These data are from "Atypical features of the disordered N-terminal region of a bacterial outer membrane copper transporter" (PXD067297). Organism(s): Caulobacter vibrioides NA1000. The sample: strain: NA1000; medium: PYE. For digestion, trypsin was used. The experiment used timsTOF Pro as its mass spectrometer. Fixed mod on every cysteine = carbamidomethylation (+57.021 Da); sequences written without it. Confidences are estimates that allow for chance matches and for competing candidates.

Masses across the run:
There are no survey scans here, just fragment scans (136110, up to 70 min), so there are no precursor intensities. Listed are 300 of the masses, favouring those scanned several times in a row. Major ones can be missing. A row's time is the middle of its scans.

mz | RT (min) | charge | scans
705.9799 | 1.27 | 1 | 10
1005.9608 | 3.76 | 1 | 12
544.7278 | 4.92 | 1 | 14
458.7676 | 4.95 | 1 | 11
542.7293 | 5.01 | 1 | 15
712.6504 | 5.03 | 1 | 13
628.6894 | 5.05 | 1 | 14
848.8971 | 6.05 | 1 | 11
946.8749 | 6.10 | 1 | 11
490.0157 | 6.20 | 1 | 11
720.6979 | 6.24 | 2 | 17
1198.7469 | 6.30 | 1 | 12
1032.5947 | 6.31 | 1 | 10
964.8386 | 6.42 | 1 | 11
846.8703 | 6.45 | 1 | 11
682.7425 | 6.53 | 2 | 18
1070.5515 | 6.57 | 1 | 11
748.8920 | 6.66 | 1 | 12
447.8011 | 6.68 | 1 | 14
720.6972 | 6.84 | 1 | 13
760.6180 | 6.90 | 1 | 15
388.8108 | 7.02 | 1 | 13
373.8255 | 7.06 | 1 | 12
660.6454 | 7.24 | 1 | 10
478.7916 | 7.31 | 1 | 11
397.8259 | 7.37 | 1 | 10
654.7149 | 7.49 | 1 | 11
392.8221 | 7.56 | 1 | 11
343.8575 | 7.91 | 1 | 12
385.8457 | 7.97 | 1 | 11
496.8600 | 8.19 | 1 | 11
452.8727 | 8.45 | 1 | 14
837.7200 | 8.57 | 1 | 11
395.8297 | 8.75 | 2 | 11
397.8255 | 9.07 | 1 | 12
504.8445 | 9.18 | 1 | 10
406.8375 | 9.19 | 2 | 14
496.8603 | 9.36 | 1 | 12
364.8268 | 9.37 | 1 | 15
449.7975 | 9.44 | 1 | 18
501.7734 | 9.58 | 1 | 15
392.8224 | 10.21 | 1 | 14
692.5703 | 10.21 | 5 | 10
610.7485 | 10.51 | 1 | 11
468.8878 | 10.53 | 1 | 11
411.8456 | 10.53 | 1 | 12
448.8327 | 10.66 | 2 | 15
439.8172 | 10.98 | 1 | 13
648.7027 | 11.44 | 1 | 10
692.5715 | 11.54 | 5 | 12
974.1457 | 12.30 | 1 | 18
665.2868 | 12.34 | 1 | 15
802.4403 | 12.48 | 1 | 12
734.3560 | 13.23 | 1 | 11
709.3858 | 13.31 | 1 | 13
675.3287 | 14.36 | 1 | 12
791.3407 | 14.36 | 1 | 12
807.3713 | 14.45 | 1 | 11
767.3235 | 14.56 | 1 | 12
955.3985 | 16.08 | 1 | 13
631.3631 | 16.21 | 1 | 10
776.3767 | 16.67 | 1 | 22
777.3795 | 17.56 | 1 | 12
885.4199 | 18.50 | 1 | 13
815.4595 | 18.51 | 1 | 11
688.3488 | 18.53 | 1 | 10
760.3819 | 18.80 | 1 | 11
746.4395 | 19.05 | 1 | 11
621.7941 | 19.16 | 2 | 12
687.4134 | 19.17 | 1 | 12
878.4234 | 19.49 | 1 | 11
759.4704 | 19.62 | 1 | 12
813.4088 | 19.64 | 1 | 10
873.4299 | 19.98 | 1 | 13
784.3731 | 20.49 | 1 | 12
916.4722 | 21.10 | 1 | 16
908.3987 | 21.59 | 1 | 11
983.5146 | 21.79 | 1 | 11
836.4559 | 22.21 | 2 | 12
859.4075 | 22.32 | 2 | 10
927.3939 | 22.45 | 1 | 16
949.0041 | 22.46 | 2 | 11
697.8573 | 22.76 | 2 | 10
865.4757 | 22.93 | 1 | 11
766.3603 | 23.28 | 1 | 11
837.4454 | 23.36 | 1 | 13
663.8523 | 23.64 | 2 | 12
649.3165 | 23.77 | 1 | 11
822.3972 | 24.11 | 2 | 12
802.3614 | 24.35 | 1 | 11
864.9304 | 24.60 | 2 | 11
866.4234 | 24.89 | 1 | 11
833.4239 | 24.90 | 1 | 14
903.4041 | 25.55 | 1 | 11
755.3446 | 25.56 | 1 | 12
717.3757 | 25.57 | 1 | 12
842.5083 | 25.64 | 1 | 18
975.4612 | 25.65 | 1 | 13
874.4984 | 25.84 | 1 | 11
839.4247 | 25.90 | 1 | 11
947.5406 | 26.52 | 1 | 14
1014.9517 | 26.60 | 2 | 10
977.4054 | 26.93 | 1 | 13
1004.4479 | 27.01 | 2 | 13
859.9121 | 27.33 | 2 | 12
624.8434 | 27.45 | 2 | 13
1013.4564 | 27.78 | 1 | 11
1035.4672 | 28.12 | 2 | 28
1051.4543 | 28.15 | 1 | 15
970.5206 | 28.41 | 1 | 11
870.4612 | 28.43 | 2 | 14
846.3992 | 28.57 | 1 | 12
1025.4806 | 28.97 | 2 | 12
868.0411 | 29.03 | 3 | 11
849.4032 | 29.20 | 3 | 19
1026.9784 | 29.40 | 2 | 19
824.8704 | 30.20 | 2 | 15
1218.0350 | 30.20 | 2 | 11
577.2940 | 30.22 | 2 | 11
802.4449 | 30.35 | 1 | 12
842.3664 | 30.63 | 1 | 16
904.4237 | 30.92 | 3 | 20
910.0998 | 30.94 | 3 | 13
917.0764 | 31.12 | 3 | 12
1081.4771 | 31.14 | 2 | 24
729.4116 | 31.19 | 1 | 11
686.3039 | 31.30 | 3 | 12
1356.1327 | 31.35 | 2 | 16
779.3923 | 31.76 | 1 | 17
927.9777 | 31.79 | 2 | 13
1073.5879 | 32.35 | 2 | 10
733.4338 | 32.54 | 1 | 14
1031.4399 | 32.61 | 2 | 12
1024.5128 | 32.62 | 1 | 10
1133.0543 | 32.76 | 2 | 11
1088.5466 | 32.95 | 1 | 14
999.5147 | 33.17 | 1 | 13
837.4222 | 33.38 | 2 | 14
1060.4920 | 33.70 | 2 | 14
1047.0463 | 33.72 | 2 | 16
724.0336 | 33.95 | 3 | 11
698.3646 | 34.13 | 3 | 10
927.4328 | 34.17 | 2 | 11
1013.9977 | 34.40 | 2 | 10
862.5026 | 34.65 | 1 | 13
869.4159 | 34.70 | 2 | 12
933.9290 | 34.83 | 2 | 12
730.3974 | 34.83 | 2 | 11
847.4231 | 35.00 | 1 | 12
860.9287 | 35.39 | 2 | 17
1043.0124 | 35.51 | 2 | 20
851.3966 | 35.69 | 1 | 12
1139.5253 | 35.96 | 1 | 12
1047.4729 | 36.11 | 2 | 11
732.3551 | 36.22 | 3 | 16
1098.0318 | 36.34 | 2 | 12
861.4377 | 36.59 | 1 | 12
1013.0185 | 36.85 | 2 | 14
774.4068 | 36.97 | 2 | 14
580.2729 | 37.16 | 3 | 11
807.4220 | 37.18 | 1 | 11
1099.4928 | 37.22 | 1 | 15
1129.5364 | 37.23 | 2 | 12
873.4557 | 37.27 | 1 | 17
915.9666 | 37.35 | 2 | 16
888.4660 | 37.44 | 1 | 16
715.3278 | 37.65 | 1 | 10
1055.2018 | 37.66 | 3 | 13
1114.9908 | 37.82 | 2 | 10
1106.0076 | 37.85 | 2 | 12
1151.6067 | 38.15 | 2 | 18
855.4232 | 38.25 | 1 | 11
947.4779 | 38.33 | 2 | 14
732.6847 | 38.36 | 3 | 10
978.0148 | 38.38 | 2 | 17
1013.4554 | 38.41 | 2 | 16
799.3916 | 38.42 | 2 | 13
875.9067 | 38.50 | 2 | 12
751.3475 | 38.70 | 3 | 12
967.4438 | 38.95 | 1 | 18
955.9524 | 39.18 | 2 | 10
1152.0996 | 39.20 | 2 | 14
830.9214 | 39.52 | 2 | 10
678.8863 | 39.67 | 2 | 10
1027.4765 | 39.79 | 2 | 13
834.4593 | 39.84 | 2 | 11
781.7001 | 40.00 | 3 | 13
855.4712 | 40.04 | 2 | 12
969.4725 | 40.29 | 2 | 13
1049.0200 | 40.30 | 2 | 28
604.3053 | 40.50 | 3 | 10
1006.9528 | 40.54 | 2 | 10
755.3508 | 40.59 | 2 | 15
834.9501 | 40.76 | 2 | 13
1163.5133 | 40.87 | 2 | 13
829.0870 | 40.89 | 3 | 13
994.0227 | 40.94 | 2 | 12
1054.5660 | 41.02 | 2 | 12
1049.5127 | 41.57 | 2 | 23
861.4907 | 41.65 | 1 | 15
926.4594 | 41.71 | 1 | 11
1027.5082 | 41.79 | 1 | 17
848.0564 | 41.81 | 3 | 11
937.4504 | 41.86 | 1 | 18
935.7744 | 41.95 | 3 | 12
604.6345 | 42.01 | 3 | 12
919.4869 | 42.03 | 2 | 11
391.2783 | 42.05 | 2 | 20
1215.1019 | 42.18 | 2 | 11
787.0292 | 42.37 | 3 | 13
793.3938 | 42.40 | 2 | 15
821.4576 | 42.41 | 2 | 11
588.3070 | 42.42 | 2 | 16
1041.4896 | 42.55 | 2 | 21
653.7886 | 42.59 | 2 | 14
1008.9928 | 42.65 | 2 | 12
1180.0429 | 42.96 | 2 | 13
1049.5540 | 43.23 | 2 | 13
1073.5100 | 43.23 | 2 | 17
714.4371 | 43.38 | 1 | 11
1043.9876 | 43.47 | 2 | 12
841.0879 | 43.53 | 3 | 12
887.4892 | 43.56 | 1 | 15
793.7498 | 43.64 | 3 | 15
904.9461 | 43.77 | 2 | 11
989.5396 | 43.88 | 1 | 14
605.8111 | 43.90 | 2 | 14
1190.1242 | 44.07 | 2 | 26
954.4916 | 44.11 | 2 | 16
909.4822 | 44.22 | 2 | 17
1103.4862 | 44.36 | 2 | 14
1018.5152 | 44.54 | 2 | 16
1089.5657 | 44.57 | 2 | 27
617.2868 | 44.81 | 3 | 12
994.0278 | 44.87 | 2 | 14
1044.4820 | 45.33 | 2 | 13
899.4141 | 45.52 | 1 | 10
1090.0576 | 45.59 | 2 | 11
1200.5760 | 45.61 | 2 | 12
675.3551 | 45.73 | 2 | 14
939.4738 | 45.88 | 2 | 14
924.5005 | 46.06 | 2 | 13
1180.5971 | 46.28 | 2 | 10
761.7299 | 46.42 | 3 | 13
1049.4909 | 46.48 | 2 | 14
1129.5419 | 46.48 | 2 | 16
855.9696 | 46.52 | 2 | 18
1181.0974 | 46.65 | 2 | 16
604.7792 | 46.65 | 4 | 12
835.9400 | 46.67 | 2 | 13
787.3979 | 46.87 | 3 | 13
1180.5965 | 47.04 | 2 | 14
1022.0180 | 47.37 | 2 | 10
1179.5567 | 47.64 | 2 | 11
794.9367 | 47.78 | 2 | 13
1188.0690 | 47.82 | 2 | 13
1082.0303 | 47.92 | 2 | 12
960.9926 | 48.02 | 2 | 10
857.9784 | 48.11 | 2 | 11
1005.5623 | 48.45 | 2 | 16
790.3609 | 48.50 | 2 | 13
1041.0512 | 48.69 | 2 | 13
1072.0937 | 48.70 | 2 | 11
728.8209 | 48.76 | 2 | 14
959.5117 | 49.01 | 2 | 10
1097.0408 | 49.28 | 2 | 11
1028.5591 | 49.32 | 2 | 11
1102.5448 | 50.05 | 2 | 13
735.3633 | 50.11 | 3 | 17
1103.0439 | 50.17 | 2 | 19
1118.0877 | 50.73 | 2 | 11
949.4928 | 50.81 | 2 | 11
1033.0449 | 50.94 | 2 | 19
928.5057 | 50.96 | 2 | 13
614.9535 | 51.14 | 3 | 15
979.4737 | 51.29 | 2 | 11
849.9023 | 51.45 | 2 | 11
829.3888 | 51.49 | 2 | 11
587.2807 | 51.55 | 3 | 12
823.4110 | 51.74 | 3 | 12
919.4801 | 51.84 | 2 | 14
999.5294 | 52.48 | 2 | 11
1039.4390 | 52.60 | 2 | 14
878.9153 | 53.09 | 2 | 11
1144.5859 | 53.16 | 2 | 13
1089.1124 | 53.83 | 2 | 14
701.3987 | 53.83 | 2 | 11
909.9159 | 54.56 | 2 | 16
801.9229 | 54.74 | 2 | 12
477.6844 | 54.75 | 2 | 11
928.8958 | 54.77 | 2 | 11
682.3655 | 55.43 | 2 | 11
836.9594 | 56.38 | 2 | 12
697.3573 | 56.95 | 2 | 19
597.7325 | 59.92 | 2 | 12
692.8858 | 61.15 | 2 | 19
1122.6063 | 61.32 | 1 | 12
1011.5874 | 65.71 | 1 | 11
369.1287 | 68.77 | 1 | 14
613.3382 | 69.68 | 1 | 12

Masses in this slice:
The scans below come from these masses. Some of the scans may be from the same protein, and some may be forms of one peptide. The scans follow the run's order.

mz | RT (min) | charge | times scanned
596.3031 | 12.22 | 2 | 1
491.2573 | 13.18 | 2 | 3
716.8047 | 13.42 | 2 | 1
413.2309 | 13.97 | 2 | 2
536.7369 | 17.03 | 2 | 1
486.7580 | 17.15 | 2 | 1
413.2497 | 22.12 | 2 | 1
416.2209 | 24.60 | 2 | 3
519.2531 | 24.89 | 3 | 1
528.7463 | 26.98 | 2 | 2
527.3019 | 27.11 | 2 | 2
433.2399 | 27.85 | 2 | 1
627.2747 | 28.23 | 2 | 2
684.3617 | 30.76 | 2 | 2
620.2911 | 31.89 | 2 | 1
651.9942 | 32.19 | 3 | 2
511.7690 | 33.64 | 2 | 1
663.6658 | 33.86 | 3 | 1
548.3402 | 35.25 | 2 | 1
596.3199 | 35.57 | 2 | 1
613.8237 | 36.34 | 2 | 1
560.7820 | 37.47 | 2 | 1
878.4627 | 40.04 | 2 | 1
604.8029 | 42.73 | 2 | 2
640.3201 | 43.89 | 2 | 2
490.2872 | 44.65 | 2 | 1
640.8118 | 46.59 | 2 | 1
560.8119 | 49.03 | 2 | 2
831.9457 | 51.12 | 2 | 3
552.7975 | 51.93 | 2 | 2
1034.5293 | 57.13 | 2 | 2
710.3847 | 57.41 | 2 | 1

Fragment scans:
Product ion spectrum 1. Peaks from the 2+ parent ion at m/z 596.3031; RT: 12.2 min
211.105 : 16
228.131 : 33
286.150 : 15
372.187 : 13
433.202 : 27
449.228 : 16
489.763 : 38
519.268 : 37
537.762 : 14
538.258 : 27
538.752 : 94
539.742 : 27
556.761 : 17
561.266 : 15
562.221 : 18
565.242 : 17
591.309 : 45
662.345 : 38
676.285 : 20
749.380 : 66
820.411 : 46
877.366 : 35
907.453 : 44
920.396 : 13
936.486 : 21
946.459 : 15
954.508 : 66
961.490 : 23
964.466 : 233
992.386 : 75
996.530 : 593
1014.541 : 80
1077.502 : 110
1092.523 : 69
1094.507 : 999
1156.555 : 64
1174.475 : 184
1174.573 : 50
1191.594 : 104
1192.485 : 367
Fragment matches: {"y5": 449.228, "y7 +AA": 591.309, "y8 +A": 662.345, "y9 +S": 749.380, "y10 +A": 820.411, "y11 +S": 907.453, "y12 +G": 964.466, "y13 +Q": 1092.523, "b2 +VQ": 228.131, "b4 +GS": 372.187, "y12-H2O": 946.459, "y13-H2O++": 537.762, "y13-NH3++": 538.258, "b2-NH3": 211.105, "prec": 1191.594}
ID: VQGSASAAATGGSK (0.99)
From: Methyl-accepting chemotaxis protein (CCNA_00348, A0A0H3C535)

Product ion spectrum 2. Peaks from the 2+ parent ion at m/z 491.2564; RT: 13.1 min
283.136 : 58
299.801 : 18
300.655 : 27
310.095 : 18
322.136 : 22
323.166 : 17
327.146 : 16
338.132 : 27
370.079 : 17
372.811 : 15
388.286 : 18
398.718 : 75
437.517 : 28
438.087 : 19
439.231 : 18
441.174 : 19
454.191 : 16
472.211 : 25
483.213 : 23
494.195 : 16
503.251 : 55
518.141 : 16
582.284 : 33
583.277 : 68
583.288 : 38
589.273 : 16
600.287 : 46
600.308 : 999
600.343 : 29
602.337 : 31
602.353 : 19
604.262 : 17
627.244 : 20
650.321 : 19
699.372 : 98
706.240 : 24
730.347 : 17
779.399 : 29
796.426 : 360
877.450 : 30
Fragment matches: {"y4": 503.251, "y5 +P": 600.308, "y5++": 300.655, "y6 +V": 699.372, "y7 +P": 796.426, "y7++": 398.718, "b3 +NAP": 283.136, "y5-NH3": 583.288, "y7-NH3": 779.399, "internal-PVPNNQ": 650.321}
ID: NAPVPNNQK (0.99)
From: Deoxyhypusine synthase-like protein (CC_0359, Q9AB72)

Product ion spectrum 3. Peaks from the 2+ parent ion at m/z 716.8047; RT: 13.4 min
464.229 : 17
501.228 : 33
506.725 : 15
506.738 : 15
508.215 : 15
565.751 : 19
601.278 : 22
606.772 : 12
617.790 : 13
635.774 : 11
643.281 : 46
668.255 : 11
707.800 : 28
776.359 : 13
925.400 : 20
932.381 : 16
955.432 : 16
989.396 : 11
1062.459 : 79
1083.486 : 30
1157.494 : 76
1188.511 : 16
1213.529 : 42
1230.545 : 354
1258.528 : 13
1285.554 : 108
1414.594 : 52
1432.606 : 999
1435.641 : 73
Fragment matches: {"y6": 501.228, "y10": 925.400, "y11 +H": 1062.459, "y13 +PA": 1230.545, "b5": 508.215, "b9": 932.381, "b10 +G": 989.396, "b12 +PA": 1157.494, "b14 +GA": 1285.554, "b14++": 643.281, "y13-H2O++": 606.772, "prec-H2O++": 707.800, "prec": 1432.606}
ID: SDPAHSAHEGPAGAE (0.99)
From: Ribosomal silencing factor RsfS (rsfS, A0A0H3CCI2)

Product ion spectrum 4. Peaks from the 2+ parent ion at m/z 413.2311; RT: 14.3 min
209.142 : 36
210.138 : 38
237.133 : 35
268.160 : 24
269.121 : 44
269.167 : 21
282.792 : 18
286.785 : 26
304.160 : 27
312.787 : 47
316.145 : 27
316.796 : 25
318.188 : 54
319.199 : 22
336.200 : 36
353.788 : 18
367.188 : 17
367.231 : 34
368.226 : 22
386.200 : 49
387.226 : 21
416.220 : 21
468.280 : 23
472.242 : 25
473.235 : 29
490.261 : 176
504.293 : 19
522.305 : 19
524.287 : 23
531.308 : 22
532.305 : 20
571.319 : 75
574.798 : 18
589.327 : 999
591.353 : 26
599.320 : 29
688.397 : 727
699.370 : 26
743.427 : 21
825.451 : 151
Fragment matches: {"y2 +ER": 304.160, "y5 +ATL": 589.327, "y6 +V": 688.397, "b2 +HV": 237.133, "b5 +ATL": 522.305, "y5-H2O": 571.319, "b5-H2O": 504.293, "prec": 825.451}
ID: HVATLER (0.80); alternatively other (0.20)
From: Cytosine-specific methyltransferase (CCNA_01085, A0A0H3C5I3), if the peptide is right

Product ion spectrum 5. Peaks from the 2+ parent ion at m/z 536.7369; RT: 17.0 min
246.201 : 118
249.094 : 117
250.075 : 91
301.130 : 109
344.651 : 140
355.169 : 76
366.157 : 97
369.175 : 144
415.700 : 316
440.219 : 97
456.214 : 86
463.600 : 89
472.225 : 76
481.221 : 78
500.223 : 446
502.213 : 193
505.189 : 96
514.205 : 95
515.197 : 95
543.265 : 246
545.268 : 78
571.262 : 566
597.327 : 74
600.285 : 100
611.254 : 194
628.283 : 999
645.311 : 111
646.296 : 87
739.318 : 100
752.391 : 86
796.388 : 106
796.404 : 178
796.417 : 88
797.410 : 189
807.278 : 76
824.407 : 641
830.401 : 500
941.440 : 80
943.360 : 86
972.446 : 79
Fragment matches: {"y5": 502.213, "b2 +HY": 301.130, "b4 +QA": 500.223, "b5 +A": 571.262, "b6 +G": 628.283, "b8 +PV": 824.407, "b6-NH3": 611.254, "a5": 543.265, "a6": 600.285, "a8": 796.404, "internal-GPVD": 369.175}
ID: HYQAAGPVDD (0.99)
From: Deoxyhypusine synthase-like protein (CC_0359, Q9AB72)

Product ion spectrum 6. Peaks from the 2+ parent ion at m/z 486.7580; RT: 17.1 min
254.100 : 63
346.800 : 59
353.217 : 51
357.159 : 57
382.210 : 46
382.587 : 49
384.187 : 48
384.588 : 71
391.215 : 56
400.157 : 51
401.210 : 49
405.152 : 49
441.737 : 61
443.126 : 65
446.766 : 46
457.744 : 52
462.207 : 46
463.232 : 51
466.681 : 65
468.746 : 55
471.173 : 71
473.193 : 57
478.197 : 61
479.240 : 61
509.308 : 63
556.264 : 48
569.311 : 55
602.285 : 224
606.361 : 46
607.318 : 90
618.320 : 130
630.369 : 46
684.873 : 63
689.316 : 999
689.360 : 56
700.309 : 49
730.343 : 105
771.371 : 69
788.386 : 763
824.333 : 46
Fragment matches: {"y3 +PER": 401.210, "y5 +NS": 602.285, "y6 +S": 689.316, "y7 +V": 788.386, "y3-NH3": 384.187, "y7-NH3": 771.371, "b4-H2O": 353.217}
ID: ALVSNSPER (0.85); alternatively other (0.15)
From: Para-aminobenzoate synthetase component I (CCNA_03048, A0A0H3CAL9)

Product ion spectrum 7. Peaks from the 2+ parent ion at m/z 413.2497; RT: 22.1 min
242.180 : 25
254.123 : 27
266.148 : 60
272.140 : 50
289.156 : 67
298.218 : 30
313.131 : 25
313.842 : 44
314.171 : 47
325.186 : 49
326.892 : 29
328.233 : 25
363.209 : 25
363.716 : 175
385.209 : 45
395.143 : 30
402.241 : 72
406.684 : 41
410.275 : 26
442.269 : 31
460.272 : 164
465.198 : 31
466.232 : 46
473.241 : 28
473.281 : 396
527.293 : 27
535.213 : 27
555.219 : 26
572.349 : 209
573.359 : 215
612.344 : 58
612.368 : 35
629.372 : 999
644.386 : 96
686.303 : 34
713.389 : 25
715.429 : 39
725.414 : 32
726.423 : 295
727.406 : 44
Fragment matches: {"y3 +INR": 402.241, "y4 +A": 473.281, "y5 +V": 572.349, "y6 +G": 629.372, "y7 +P": 726.423, "y7++": 363.716, "y6-NH3": 612.344, "internal-PGVA": 325.186}
ID: VPGVAINR (0.99)
From: TonB-dependent receptor (CCNA_02895, A0A0H3CBQ7)

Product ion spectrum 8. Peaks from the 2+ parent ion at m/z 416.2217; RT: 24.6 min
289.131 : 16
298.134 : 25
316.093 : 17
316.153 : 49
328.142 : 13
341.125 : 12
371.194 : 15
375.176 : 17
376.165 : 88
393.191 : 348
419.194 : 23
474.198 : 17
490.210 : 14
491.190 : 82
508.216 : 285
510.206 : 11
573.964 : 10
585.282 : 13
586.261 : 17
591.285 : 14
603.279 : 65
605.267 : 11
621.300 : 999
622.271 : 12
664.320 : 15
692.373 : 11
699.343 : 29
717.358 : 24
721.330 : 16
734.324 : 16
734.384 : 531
Fragment matches: {"y3 +AM[Oxidation]R": 393.191, "y4 +D": 508.216, "y5 +I": 621.300, "y6 +I": 734.384, "y3-NH3": 376.165, "y4-H2O": 490.210, "y4-NH3": 491.190, "y6-NH3": 717.358}
ID: PIIDAM[Oxidation]R (0.55); alternatively PIIDSMR (0.35); alternatively other (0.10)
More than one sequence is compatible with the scan.

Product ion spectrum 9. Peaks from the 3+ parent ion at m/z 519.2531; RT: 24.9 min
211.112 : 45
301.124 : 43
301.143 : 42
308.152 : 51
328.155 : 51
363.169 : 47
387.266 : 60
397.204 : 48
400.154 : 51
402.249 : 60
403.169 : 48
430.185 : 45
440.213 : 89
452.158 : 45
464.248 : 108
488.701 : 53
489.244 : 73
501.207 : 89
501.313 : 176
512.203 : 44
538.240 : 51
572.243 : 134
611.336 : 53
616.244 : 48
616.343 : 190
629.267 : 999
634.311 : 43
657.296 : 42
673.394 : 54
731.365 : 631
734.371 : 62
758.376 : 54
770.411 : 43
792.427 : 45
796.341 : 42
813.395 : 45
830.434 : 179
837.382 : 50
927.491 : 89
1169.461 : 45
Fragment matches: {"y3 +VLR": 387.266, "y4 +N": 501.313, "y5 +D": 616.343, "y6 +D": 731.365, "y7 +V": 830.434, "y8 +P": 927.491, "y8++": 464.248, "b2 +HY": 301.124, "b4 +Q[Deamidated]A": 501.207, "b5 +A": 572.243, "b6 +G": 629.267}
ID: HYQ[Deamidated]AAGPVDDNVLR (0.95)
From: Deoxyhypusine synthase-like protein (CC_0359, Q9AB72)

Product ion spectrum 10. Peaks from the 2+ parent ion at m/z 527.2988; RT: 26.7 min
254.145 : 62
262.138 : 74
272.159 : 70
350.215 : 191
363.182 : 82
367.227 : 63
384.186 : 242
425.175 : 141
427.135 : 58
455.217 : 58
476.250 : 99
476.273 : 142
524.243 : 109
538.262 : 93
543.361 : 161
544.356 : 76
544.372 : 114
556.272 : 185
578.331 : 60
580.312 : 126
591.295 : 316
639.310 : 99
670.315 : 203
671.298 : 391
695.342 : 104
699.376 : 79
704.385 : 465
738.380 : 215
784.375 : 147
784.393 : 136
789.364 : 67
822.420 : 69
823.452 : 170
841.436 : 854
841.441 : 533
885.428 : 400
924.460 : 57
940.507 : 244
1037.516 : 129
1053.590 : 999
Fragment matches: {"y2 +DK": 262.138, "y3 +T": 363.182, "y4 +L": 476.273, "y5 +D": 591.295, "y6 +I": 704.385, "y7 +H": 841.441, "y8 +V": 940.507, "b3 +IVH": 350.215, "b5 +ID": 578.331, "prec": 1053.590}
ID: IVHIDLTDK (0.99)
From: Ribosomal silencing factor RsfS (rsfS, A0A0H3CCI2)

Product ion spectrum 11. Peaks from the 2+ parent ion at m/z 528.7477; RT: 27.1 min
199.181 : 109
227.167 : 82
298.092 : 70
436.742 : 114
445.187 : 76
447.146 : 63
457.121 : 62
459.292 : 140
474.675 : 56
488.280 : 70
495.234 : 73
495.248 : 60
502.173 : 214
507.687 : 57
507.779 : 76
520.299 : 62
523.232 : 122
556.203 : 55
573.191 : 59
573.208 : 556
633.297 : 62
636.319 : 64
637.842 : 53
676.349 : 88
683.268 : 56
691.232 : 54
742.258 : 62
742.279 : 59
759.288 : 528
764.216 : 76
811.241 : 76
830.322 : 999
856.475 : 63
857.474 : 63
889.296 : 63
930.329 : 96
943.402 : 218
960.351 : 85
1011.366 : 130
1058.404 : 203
Fragment matches: {"y4": 502.173, "y5 +A": 573.208, "y6 +W": 759.288, "y7 +A": 830.322, "y8 +I": 943.402, "a2": 199.181}
ID: IIAWAGHCE (0.99)
From: Quinolinate synthase (nadA, B8H2F3)

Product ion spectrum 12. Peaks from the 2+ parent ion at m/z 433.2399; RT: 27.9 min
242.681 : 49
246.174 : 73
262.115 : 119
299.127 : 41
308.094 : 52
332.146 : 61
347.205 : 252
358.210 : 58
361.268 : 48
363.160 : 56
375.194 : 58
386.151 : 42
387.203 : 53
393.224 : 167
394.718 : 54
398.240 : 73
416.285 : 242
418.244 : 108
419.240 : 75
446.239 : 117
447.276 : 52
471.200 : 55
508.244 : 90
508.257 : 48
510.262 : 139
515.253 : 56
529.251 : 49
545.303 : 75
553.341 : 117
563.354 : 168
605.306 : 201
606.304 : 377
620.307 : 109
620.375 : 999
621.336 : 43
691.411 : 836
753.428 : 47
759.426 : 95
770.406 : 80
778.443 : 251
Fragment matches: {"y4": 416.285, "y5 +F": 563.354, "y6 +G": 620.375, "y7 +A": 691.411, "y8 +S": 778.443, "b7": 620.307, "internal-GFG": 262.115}
ID: SSAGFGLVK (0.99)
From: Deoxyhypusine synthase-like protein (CC_0359, Q9AB72)

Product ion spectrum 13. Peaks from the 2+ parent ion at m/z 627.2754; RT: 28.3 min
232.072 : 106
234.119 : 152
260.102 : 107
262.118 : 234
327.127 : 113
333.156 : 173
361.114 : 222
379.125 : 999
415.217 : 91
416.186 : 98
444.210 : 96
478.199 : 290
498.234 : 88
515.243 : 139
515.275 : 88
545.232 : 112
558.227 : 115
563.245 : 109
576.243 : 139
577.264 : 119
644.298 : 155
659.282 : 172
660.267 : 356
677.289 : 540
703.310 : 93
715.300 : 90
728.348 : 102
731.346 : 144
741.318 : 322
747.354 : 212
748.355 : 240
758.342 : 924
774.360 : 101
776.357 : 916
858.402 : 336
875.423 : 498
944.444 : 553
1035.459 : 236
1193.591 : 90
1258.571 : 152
Fragment matches: {"y3 +CAE": 379.125, "y4 +V": 478.199, "y5 +V": 577.264, "b2 +NF": 262.118, "b3 +A": 333.156, "b5 +QD": 576.243, "b6 +T": 677.289, "b7 +V": 776.357, "b8 +V": 875.423, "b9 +C": 1035.459, "y3-H2O": 361.114, "b5-H2O": 558.227, "b6-H2O": 659.282, "b6-NH3": 660.267, "b7-H2O": 758.342, "b8-NH3": 858.402, "internal-DTVV": 415.217, "internal-QDTV": 444.210}
ID: NFAQDTVVCAE (0.99)
From: Deoxyhypusine synthase-like protein (CC_0359, Q9AB72)

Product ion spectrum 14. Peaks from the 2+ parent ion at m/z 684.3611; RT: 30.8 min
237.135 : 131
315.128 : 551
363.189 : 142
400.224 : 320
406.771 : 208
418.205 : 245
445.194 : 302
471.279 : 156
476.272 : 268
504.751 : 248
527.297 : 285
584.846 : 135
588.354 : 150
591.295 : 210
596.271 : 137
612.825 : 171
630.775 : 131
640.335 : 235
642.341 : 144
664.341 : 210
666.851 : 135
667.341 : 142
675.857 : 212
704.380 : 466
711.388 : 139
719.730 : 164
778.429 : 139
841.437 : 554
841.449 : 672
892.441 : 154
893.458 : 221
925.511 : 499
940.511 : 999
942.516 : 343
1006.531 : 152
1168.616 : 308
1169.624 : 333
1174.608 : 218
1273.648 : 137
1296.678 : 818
Compared with scan 10, this peptide measures about 314.12 Da heavier. Shared peaks include that scan's y3, y4, y5, y6, y7 and y8. Shifted by that mass: that scan's b3 to 664.341 (b6 here), b5 to 892.441 (b8 here).
Fragment matches: {"y3 +TDK": 363.189, "y4 +L": 476.272, "y5 +D": 591.295, "y6 +I": 704.380, "y7 +H": 841.437, "y8 +V": 940.511, "y9++ +I": 527.297, "y10 +D": 1168.616, "y11 +Q": 1296.678, "b3 +AQD": 315.128, "b6 +IVH": 664.341, "b8 +ID": 892.441, "y11-NH3++": 640.335, "prec-NH3++": 675.857, "internal-VH": 237.135, "internal-DLTD": 445.194, "y10 isotope": 1169.624}
ID: AQDIVHIDLTDK (0.99)
From: Ribosomal silencing factor RsfS (rsfS, A0A0H3CCI2)

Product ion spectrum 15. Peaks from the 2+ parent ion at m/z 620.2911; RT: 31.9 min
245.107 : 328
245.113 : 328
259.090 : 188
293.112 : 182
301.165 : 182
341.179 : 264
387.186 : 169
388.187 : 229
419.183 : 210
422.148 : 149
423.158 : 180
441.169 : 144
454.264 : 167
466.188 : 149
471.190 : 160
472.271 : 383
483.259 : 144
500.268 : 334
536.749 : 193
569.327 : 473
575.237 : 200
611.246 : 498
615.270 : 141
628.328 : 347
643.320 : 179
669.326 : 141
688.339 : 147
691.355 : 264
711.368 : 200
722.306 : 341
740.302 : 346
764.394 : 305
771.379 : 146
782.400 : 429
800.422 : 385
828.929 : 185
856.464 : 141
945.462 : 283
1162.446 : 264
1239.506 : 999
Fragment matches: {"y6": 740.302, "b4": 387.186, "b5 +I": 500.268, "b6 +Q": 628.328, "b8 +TA": 800.422, "y2-H2O": 259.090, "y3-H2O": 422.148, "y6-H2O": 722.306, "b7-H2O": 711.368, "b8-H2O": 782.400, "b9-H2O": 945.462}
ID: EGSLIQTAYEE (0.80); alternatively other (0.20)
From: Deoxyhypusine synthase-like protein (CC_0359, Q9AB72), if the peptide is right

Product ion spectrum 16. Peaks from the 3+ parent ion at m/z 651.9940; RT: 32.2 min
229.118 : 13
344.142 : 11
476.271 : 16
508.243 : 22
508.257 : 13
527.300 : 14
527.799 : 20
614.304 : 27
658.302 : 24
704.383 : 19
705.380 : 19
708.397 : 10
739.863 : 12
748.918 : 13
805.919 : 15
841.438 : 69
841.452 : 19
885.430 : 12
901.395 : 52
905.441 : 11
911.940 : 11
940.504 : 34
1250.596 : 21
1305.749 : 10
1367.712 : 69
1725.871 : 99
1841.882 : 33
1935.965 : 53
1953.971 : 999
Against scan 14, this peptide measures about 586.25 Da heavier. The peaks in common include that scan's y4, y6, y7, y8 and y9++. Moved by the same mass: scan 14's b3 to 901.395 (b8 here), b6 to 1250.596 (b11 here).
Fragment matches: {"y4": 476.271, "y6 +ID": 704.383, "y7 +H": 841.438, "y8 +V": 940.504, "y9++ +I": 527.300, "y12 +AQD": 1367.712, "y14++ +DK": 805.919, "y15 +D": 1725.871, "y16+++ +D": 614.304, "b2 +LD": 229.118, "b3 +D": 344.142, "b6 +DKA": 658.302, "b8 +QD": 901.395, "b11 +IVH": 1250.596, "b13++ +ID": 739.863, "y16-H2O++": 911.940, "prec": 1953.971}
ID: LDDDKAQDIVHIDLTDK (0.99)
From: Ribosomal silencing factor RsfS (rsfS, A0A0H3CCI2)

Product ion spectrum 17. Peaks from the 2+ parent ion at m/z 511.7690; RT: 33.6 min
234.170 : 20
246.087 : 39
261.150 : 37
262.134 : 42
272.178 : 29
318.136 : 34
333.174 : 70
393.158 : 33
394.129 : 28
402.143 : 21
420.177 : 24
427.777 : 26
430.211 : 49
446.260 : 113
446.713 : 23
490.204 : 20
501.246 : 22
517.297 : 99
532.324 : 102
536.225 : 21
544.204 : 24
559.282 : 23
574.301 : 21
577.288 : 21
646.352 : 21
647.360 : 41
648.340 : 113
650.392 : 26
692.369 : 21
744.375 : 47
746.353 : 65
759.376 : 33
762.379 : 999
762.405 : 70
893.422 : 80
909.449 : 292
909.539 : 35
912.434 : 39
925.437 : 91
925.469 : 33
Fragment matches: {"y3 +ADK": 333.174, "y4 +L": 446.260, "y5 +A": 517.297, "y6 +M": 648.340, "y7 +N": 762.379, "y8 +F": 909.449, "y8-NH3++": 446.713, "b7-NH3": 744.375, "internal-FNM": 393.158, "internal-NMAL": 430.211}
ID: IFNMALADK (0.99)
From: Deoxyhypusine synthase-like protein (CC_0359, Q9AB72)

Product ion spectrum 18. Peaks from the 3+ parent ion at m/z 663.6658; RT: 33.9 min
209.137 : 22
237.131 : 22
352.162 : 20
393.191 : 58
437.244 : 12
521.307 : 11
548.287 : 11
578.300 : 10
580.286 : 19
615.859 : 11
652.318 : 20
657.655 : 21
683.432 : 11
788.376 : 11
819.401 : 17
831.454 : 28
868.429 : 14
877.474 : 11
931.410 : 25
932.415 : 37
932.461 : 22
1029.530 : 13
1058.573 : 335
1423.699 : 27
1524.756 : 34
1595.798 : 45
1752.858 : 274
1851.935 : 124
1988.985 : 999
Fragment matches: {"y3 +SMR": 393.191, "y7": 831.454, "y9 +AR": 1058.573, "y12 +SYD": 1423.699, "y13 +T": 1524.756, "y15 +DI": 1752.858, "y16 +V": 1851.935, "b2 +HV": 237.131, "b3 +D": 352.162, "b8": 931.410, "y10-H2O++": 578.300, "y15-NH3++": 868.429, "b5-H2O": 548.287, "a2": 209.137, "prec-H2O+++": 657.655, "prec": 1988.985}
ID: HVDITSYDARPIIDSMR (0.99)
From: Deoxyhypusine synthase-like protein (CC_0359, Q9AB72)

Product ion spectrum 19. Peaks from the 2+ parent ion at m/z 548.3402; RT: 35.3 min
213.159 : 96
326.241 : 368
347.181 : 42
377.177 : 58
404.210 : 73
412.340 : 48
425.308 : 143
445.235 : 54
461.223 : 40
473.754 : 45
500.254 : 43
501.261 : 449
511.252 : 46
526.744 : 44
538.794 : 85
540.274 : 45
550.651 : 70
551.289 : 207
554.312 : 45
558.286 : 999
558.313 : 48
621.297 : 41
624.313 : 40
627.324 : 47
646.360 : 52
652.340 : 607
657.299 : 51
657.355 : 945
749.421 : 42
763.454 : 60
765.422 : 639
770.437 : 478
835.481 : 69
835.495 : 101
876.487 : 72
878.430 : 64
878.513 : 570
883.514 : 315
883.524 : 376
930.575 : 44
Fragment matches: {"y4": 404.210, "y5 +P": 501.261, "y6 +G": 558.286, "y7 +V": 657.355, "y8 +L": 770.437, "y9 +I": 883.524, "b2 +IV": 213.159, "b3 +I": 326.241, "y6-H2O": 540.274, "internal-VILV": 425.308}
ID: IVILVGPGAEK (0.99)
From: Ribosomal RNA small subunit methyltransferase I (rsmI, A0A0H3C5A7)

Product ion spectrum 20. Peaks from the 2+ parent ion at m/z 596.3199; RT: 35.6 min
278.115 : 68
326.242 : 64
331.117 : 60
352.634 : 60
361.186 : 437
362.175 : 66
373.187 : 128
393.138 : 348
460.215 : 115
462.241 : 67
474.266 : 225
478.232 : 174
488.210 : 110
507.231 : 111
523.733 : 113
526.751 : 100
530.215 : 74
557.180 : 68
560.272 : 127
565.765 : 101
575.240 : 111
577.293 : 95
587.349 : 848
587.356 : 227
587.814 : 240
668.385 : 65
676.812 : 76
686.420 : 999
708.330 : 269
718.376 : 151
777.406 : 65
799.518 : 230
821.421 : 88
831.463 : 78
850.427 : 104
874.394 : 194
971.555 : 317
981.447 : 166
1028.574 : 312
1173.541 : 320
Fragment matches: {"y3 +GER": 361.186, "y4 +I": 474.266, "y5 +L": 587.349, "y6 +V": 686.420, "y7 +I": 799.518, "y9 +GD": 971.555, "y10 +G": 1028.574, "b3 +YGG": 278.115, "b4 +D": 393.138, "b7 +IVL": 718.376, "b8 +I": 831.463, "b5-H2O": 488.210, "prec-NH3++": 587.814, "internal-IVL": 326.242}
ID: YGGDIVLIGER (0.99)
From: Lipoprotein releasing system transmembrane protein lolE (CCNA_02007, A0A0H3C9A2)

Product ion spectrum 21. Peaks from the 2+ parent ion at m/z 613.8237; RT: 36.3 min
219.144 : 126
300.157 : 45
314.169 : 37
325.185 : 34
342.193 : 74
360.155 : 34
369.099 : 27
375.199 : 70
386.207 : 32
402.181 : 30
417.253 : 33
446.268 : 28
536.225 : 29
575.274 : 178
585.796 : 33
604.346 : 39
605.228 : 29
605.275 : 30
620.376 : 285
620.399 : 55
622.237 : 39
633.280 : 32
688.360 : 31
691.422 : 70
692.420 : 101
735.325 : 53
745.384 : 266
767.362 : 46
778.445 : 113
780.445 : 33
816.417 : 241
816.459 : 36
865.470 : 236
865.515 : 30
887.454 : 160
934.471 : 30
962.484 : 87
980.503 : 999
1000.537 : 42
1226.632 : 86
Compared with scan 12, the neutral mass is about 361.17 Da heavier. Recurring here: scan 12's y6, y7 and y8.
Fragment matches: {"y6": 620.376, "y7 +A": 691.422, "y8 +S": 778.445, "y9 +S": 865.470, "y10 +D": 980.503, "b5": 536.225, "y10-H2O": 962.484, "prec": 1226.632, "internal-GFGL": 375.199}
ID: FVDSSAGFGLVK (0.90)
From: Deoxyhypusine synthase-like protein (CC_0359, Q9AB72)

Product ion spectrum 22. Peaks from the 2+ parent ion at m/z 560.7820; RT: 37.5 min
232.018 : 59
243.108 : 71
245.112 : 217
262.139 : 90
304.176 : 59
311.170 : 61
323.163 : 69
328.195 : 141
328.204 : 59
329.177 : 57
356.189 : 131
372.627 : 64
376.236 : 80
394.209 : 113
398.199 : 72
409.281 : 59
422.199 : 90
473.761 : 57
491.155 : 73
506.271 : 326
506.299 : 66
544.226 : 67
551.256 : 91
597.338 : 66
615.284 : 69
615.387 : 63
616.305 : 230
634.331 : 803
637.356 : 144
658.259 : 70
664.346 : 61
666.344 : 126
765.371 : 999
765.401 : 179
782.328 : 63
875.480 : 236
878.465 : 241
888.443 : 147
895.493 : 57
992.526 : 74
Fragment matches: {"y4": 506.271, "y5 +Q": 634.331, "y6 +M": 765.371, "y7 +L": 878.465, "b3 +AGN": 243.108, "b4 +L": 356.189, "b6 +MQ": 615.284, "a4": 328.195}
ID: AGNLMQMISR (0.80); alternatively other (0.20)
From: Methyl-accepting chemotaxis protein (CCNA_00348, A0A0H3C535), if the peptide is right

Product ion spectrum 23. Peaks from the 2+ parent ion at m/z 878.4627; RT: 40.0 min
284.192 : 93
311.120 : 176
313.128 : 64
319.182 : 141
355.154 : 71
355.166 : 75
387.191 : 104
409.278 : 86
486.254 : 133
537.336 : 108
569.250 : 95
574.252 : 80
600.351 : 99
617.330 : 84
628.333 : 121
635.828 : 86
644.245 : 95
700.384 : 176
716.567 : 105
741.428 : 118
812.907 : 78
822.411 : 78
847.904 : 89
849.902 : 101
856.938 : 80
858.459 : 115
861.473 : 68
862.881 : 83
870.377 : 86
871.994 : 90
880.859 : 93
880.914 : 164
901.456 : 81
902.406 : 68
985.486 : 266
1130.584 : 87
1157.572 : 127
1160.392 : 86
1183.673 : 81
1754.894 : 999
Fragment matches: {"y3 +PDR": 387.191, "y6 +GAL": 628.333, "y7 +I": 741.428, "y9 +ED": 985.486, "y11 +TA": 1157.572, "y12++ +I": 635.828, "b3 +IIG": 284.192, "b5 +DS": 486.254, "b7 +IT": 700.384, "y16-H2O++": 812.907}
ID: IIGDSITAEDIGALPDR (0.99)
From: TonB-dependent receptor (CCNA_02895, A0A0H3CBQ7)

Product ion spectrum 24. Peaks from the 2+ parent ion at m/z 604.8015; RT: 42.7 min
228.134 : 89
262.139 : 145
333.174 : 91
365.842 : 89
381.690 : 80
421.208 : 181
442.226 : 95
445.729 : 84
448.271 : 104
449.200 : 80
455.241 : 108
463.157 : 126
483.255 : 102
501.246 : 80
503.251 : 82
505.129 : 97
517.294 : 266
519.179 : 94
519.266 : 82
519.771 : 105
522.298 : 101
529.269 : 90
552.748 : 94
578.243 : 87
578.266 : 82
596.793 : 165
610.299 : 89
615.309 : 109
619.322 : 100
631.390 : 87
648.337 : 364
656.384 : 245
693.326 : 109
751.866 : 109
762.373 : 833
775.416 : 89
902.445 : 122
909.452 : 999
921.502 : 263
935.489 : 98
Against scan 17, this peptide measures about 186.07 Da heavier. Recurring here: scan 17's y3, y5, y6, y7 and y8.
Fragment matches: {"y2 +DK": 262.139, "y3 +A": 333.174, "y5 +AL": 517.294, "y6 +M": 648.337, "y7 +N": 762.373, "y7++": 381.690, "y8 +F": 909.452, "y9-NH3++": 503.251}
ID: ADIFNMALADK (0.99)
From: Deoxyhypusine synthase-like protein (CC_0359, Q9AB72)

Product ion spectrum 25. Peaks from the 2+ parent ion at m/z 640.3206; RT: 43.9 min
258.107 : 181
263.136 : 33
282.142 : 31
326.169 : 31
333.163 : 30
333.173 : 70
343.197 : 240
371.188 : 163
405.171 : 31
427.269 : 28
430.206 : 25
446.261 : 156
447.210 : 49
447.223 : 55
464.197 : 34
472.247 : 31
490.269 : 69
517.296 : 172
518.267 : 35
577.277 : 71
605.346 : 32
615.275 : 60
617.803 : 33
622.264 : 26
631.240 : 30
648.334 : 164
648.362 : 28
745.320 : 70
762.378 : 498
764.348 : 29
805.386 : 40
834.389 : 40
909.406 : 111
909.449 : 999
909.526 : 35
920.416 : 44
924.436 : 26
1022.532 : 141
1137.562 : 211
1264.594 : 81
Relative to scan 24, the neutral mass is about 71.04 Da heavier. Shared peaks include that scan's y3, y5, y6, y7 and y8.
Fragment matches: {"y3 +ADK": 333.173, "y4 +L": 446.261, "y5 +A": 517.296, "y6 +M": 648.334, "y7 +N": 762.378, "y8 +F": 909.449, "y9 +I": 1022.532, "y10 +D": 1137.562, "b3 +AAD": 258.107, "b4 +I": 371.188, "b5 +F": 518.267, "b8 +NMA": 834.389, "b6-NH3": 615.275, "b7-H2O": 745.320, "a4": 343.197, "internal-ADIF": 447.223, "internal-FNMA": 464.197}
ID: AADIFNMALADK (0.99)
From: Deoxyhypusine synthase-like protein (CC_0359, Q9AB72)

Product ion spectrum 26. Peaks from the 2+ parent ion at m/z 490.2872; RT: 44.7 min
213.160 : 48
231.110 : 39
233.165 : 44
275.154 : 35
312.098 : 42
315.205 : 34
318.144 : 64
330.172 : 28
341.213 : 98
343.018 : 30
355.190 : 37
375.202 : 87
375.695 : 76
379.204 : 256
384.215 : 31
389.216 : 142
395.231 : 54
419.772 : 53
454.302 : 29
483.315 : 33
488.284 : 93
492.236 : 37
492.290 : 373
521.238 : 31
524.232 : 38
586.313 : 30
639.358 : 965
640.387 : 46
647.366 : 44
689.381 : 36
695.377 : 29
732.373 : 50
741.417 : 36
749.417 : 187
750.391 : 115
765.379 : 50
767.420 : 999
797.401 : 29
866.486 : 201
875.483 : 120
Fragment matches: {"y3 +FGR": 379.204, "y4 +I": 492.290, "y5 +F": 639.358, "y6 +Q": 767.420, "y6++": 384.215, "y7 +V": 866.486, "b2 +LV": 213.160, "b3 +Q": 341.213, "b4 +F": 488.284, "y6-NH3": 750.391, "y6-NH3++": 375.695, "internal-VQF": 375.202, "internal-QFI": 389.216}
ID: LVQFIFGR (0.99)
From: Quinol cytochrome oxidase polypeptide I (qoxB, A0A0H3C8Y3)

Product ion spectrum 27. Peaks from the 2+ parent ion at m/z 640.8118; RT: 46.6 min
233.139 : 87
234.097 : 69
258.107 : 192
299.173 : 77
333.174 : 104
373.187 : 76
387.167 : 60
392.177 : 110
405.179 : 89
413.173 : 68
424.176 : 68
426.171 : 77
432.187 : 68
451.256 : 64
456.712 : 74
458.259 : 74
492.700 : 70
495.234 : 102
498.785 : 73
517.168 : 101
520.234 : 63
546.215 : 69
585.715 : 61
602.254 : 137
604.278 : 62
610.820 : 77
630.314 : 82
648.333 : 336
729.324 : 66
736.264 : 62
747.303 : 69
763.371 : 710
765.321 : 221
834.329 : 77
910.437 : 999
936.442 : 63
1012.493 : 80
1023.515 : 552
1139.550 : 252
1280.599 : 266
Compared with scan 25, the neutral mass is about 0.98 Da heavier. Recurring here: that scan's b3, y3 and y6. Moved by the same mass: that scan's y7 to 763.371, y8 to 910.437, y9 to 1023.515.
Fragment matches: {"y3 +ADK": 333.174, "y6 +MAL": 648.333, "y7 +N[Deamidated]": 763.371, "y8 +F": 910.437, "y9 +I": 1023.515, "b3 +AAD": 258.107, "y7-H2O++": 373.187, "b7-NH3": 747.303}
ID: AADIFN[Deamidated]MALADK (0.90)
From: Deoxyhypusine synthase-like protein (CC_0359, Q9AB72)

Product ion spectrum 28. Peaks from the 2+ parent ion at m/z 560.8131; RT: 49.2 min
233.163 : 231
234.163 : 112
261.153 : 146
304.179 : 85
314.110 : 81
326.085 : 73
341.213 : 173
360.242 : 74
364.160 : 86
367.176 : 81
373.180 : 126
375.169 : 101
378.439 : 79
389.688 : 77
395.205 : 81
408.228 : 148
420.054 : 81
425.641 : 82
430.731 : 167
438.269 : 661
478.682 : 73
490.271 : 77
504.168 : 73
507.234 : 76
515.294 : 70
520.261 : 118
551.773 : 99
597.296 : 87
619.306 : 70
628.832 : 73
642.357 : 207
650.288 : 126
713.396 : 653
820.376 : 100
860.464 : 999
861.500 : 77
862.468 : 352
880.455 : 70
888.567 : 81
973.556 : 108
Fragment matches: {"y3 +PPK": 341.213, "y4 +P": 438.269, "y6 +GF": 642.357, "y7 +A": 713.396, "y8 +F": 860.464, "y8++": 430.731, "y9 +L": 973.556, "b3 +FLF": 408.228, "a2": 233.163}
ID: FLFAGFPPPK (0.99)
From: Ribosomal RNA small subunit methyltransferase I (rsmI, A0A0H3C5A7)

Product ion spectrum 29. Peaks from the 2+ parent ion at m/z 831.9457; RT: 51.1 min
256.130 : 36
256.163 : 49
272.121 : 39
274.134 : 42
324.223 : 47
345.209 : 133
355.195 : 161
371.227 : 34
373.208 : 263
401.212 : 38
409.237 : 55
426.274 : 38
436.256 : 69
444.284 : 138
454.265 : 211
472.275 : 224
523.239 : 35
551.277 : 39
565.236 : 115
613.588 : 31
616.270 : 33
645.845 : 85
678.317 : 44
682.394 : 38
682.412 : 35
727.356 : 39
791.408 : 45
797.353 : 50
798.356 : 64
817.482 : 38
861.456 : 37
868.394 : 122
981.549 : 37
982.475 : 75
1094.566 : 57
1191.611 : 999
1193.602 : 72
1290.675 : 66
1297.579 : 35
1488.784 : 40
Fragment matches: {"y6": 797.353, "y7 +A": 868.394, "y9 +LI": 1094.566, "y10 +P": 1191.611, "y11 +V": 1290.675, "y11++": 645.845, "b4": 373.208, "b5 +V": 472.275, "b7 +PL": 682.412, "b14": 1488.784, "b3-H2O": 256.130, "b4-H2O": 355.195, "b5-H2O": 454.265, "a5": 444.284}
ID: ATTVVPLIASDAYWR (0.99)
From: Deoxyhypusine synthase-like protein (CC_0359, Q9AB72)

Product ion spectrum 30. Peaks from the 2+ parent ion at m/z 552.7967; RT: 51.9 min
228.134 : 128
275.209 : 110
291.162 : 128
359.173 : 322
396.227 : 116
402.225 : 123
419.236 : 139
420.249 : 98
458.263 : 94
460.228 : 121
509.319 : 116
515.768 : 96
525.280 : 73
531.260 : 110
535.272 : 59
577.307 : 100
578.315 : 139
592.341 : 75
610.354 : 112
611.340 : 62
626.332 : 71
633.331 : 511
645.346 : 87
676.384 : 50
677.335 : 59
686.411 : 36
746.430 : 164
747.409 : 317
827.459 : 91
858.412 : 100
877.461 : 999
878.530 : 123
Fragment matches: {"y3 +LMR": 419.236, "y5 +VD": 633.331, "y6 +I": 746.430, "y7 +M": 877.461, "b2 +NL": 228.134, "b3 +M": 359.173}
ID: NLMIVDLMR (0.98)
From: Para-aminobenzoate synthetase component I (CCNA_03048, A0A0H3CAL9)

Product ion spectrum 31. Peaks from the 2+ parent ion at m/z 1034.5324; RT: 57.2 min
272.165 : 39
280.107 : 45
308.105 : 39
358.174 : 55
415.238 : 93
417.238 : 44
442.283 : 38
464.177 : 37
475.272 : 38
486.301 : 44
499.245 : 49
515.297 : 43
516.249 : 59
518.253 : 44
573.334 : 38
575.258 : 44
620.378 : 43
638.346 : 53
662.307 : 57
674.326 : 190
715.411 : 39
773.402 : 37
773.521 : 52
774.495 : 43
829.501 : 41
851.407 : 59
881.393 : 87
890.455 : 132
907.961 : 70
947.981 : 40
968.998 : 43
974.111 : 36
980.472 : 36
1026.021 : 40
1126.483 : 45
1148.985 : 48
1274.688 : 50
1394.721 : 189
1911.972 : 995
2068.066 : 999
Fragment matches: {"y6": 620.378, "y14": 1394.721, "y16++ +FC": 851.407, "y17++ +I": 907.961, "y18 +P": 1911.972, "b6": 674.326, "y18-NH3++": 947.981, "prec-NH3++": 1026.021}
ID: GVPIFCPAFVDSSAGFGLVK (0.30); alternatively other (0.70)
From: Deoxyhypusine synthase-like protein (CC_0359, Q9AB72), if the peptide is right

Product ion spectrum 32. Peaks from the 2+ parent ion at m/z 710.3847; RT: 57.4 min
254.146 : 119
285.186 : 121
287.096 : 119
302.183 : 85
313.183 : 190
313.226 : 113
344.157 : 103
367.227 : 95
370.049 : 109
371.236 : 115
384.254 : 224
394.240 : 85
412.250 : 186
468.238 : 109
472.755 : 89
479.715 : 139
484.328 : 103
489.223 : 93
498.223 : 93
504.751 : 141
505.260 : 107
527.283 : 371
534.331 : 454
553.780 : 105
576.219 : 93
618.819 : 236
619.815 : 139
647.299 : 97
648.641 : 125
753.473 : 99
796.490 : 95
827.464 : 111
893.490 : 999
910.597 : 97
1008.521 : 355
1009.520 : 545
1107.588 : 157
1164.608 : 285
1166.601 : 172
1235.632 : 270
Fragment matches: {"y4": 534.331, "y7 +PFD": 893.490, "y8 +D": 1008.521, "y8++": 504.751, "y9 +V": 1107.588, "y10 +G": 1164.608, "y11 +A": 1235.632, "b4": 313.183, "b5 +V": 412.250, "b6 +D": 527.283, "b5-H2O": 394.240}
ID: LAAGVDPFDLFVR (0.99)
From: Para-aminobenzoate synthetase component I (CCNA_03048, A0A0H3CAL9)

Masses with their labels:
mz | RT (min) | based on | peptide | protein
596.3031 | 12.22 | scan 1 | VQGSASAAATGGSK | Methyl-accepting chemotaxis protein (A0A0H3C535)
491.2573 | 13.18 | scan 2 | NAPVPNNQK | CC_0359
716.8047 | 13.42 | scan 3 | SDPAHSAHEGPAGAE | rsfS
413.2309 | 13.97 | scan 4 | HVATLER (uncertain) | Cytosine-specific methyltransferase (A0A0H3C5I3), if the peptide is right
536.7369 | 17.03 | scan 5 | HYQAAGPVDD | CC_0359
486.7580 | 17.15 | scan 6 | ALVSNSPER | Para-aminobenzoate synthetase component I (A0A0H3CAL9)
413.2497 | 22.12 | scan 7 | VPGVAINR | TonB-dependent receptor (A0A0H3CBQ7)
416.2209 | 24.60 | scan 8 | PIIDAM[Oxidation]R (uncertain) | -
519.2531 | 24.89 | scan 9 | HYQ[Deamidated]AAGPVDDNVLR | CC_0359
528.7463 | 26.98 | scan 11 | IIAWAGHCE | nadA
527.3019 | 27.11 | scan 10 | IVHIDLTDK | rsfS
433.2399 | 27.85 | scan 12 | SSAGFGLVK | CC_0359
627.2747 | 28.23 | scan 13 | NFAQDTVVCAE | CC_0359
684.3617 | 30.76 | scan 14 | AQDIVHIDLTDK | rsfS
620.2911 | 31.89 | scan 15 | EGSLIQTAYEE (uncertain) | CC_0359, if the peptide is right
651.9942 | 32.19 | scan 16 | LDDDKAQDIVHIDLTDK | rsfS
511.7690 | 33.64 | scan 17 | IFNMALADK | CC_0359
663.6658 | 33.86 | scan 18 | HVDITSYDARPIIDSMR | CC_0359
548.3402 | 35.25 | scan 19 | IVILVGPGAEK | rsmI
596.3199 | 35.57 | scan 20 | YGGDIVLIGER | Lipoprotein releasing system transmembrane protein lolE (A0A0H3C9A2)
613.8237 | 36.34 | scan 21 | FVDSSAGFGLVK | CC_0359
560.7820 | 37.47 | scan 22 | AGNLMQMISR (uncertain) | Methyl-accepting chemotaxis protein (A0A0H3C535), if the peptide is right
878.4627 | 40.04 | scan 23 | IIGDSITAEDIGALPDR | TonB-dependent receptor (A0A0H3CBQ7)
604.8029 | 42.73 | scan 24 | ADIFNMALADK | CC_0359
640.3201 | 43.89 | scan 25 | AADIFNMALADK | CC_0359
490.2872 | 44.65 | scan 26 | LVQFIFGR | qoxB
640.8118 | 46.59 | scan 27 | AADIFN[Deamidated]MALADK | CC_0359
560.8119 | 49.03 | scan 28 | FLFAGFPPPK | rsmI
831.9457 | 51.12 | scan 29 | ATTVVPLIASDAYWR | CC_0359
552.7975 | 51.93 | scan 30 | NLMIVDLMR | Para-aminobenzoate synthetase component I (A0A0H3CAL9)
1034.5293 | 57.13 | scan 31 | GVPIFCPAFVDSSAGFGLVK (only a guess) | CC_0359, if the peptide is right
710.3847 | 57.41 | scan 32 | LAAGVDPFDLFVR | Para-aminobenzoate synthetase component I (A0A0H3CAL9)

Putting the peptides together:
- Scans 2, 5, 9, 12, 13, 17, 18, 21, 24, 25, 27 and 29: 11 peptides of Deoxyhypusine synthase-like protein (CC_0359, Q9AB72). These scans cover residues 19-27, 37-53, 65-76, 129-142, 218-229, 275-285 and 336-350 of its 367 residues. Scans 15 and 31 may belong here too.
- Scans 3, 10, 14 and 16: 4 peptides of Ribosomal silencing factor RsfS (rsfS, A0A0H3CCI2). These scans cover residues 3-17 and 42-58 of its 143 residues.
- Scans 6, 30 and 32: 3 peptides of Para-aminobenzoate synthetase component I (CCNA_03048, A0A0H3CAL9). These scans cover residues 287-299, 318-326 and 371-379 of its 524 residues.
- Scans 7 and 23: 2 peptides of TonB-dependent receptor (CCNA_02895, A0A0H3CBQ7). These scans cover residues 74-90 and 99-106 of its 1073 residues.
- Scans 19 and 28: 2 peptides of Ribosomal RNA small subunit methyltransferase I (rsmI, A0A0H3C5A7). These scans cover residues 144-153 and 231-241 of its 290 residues.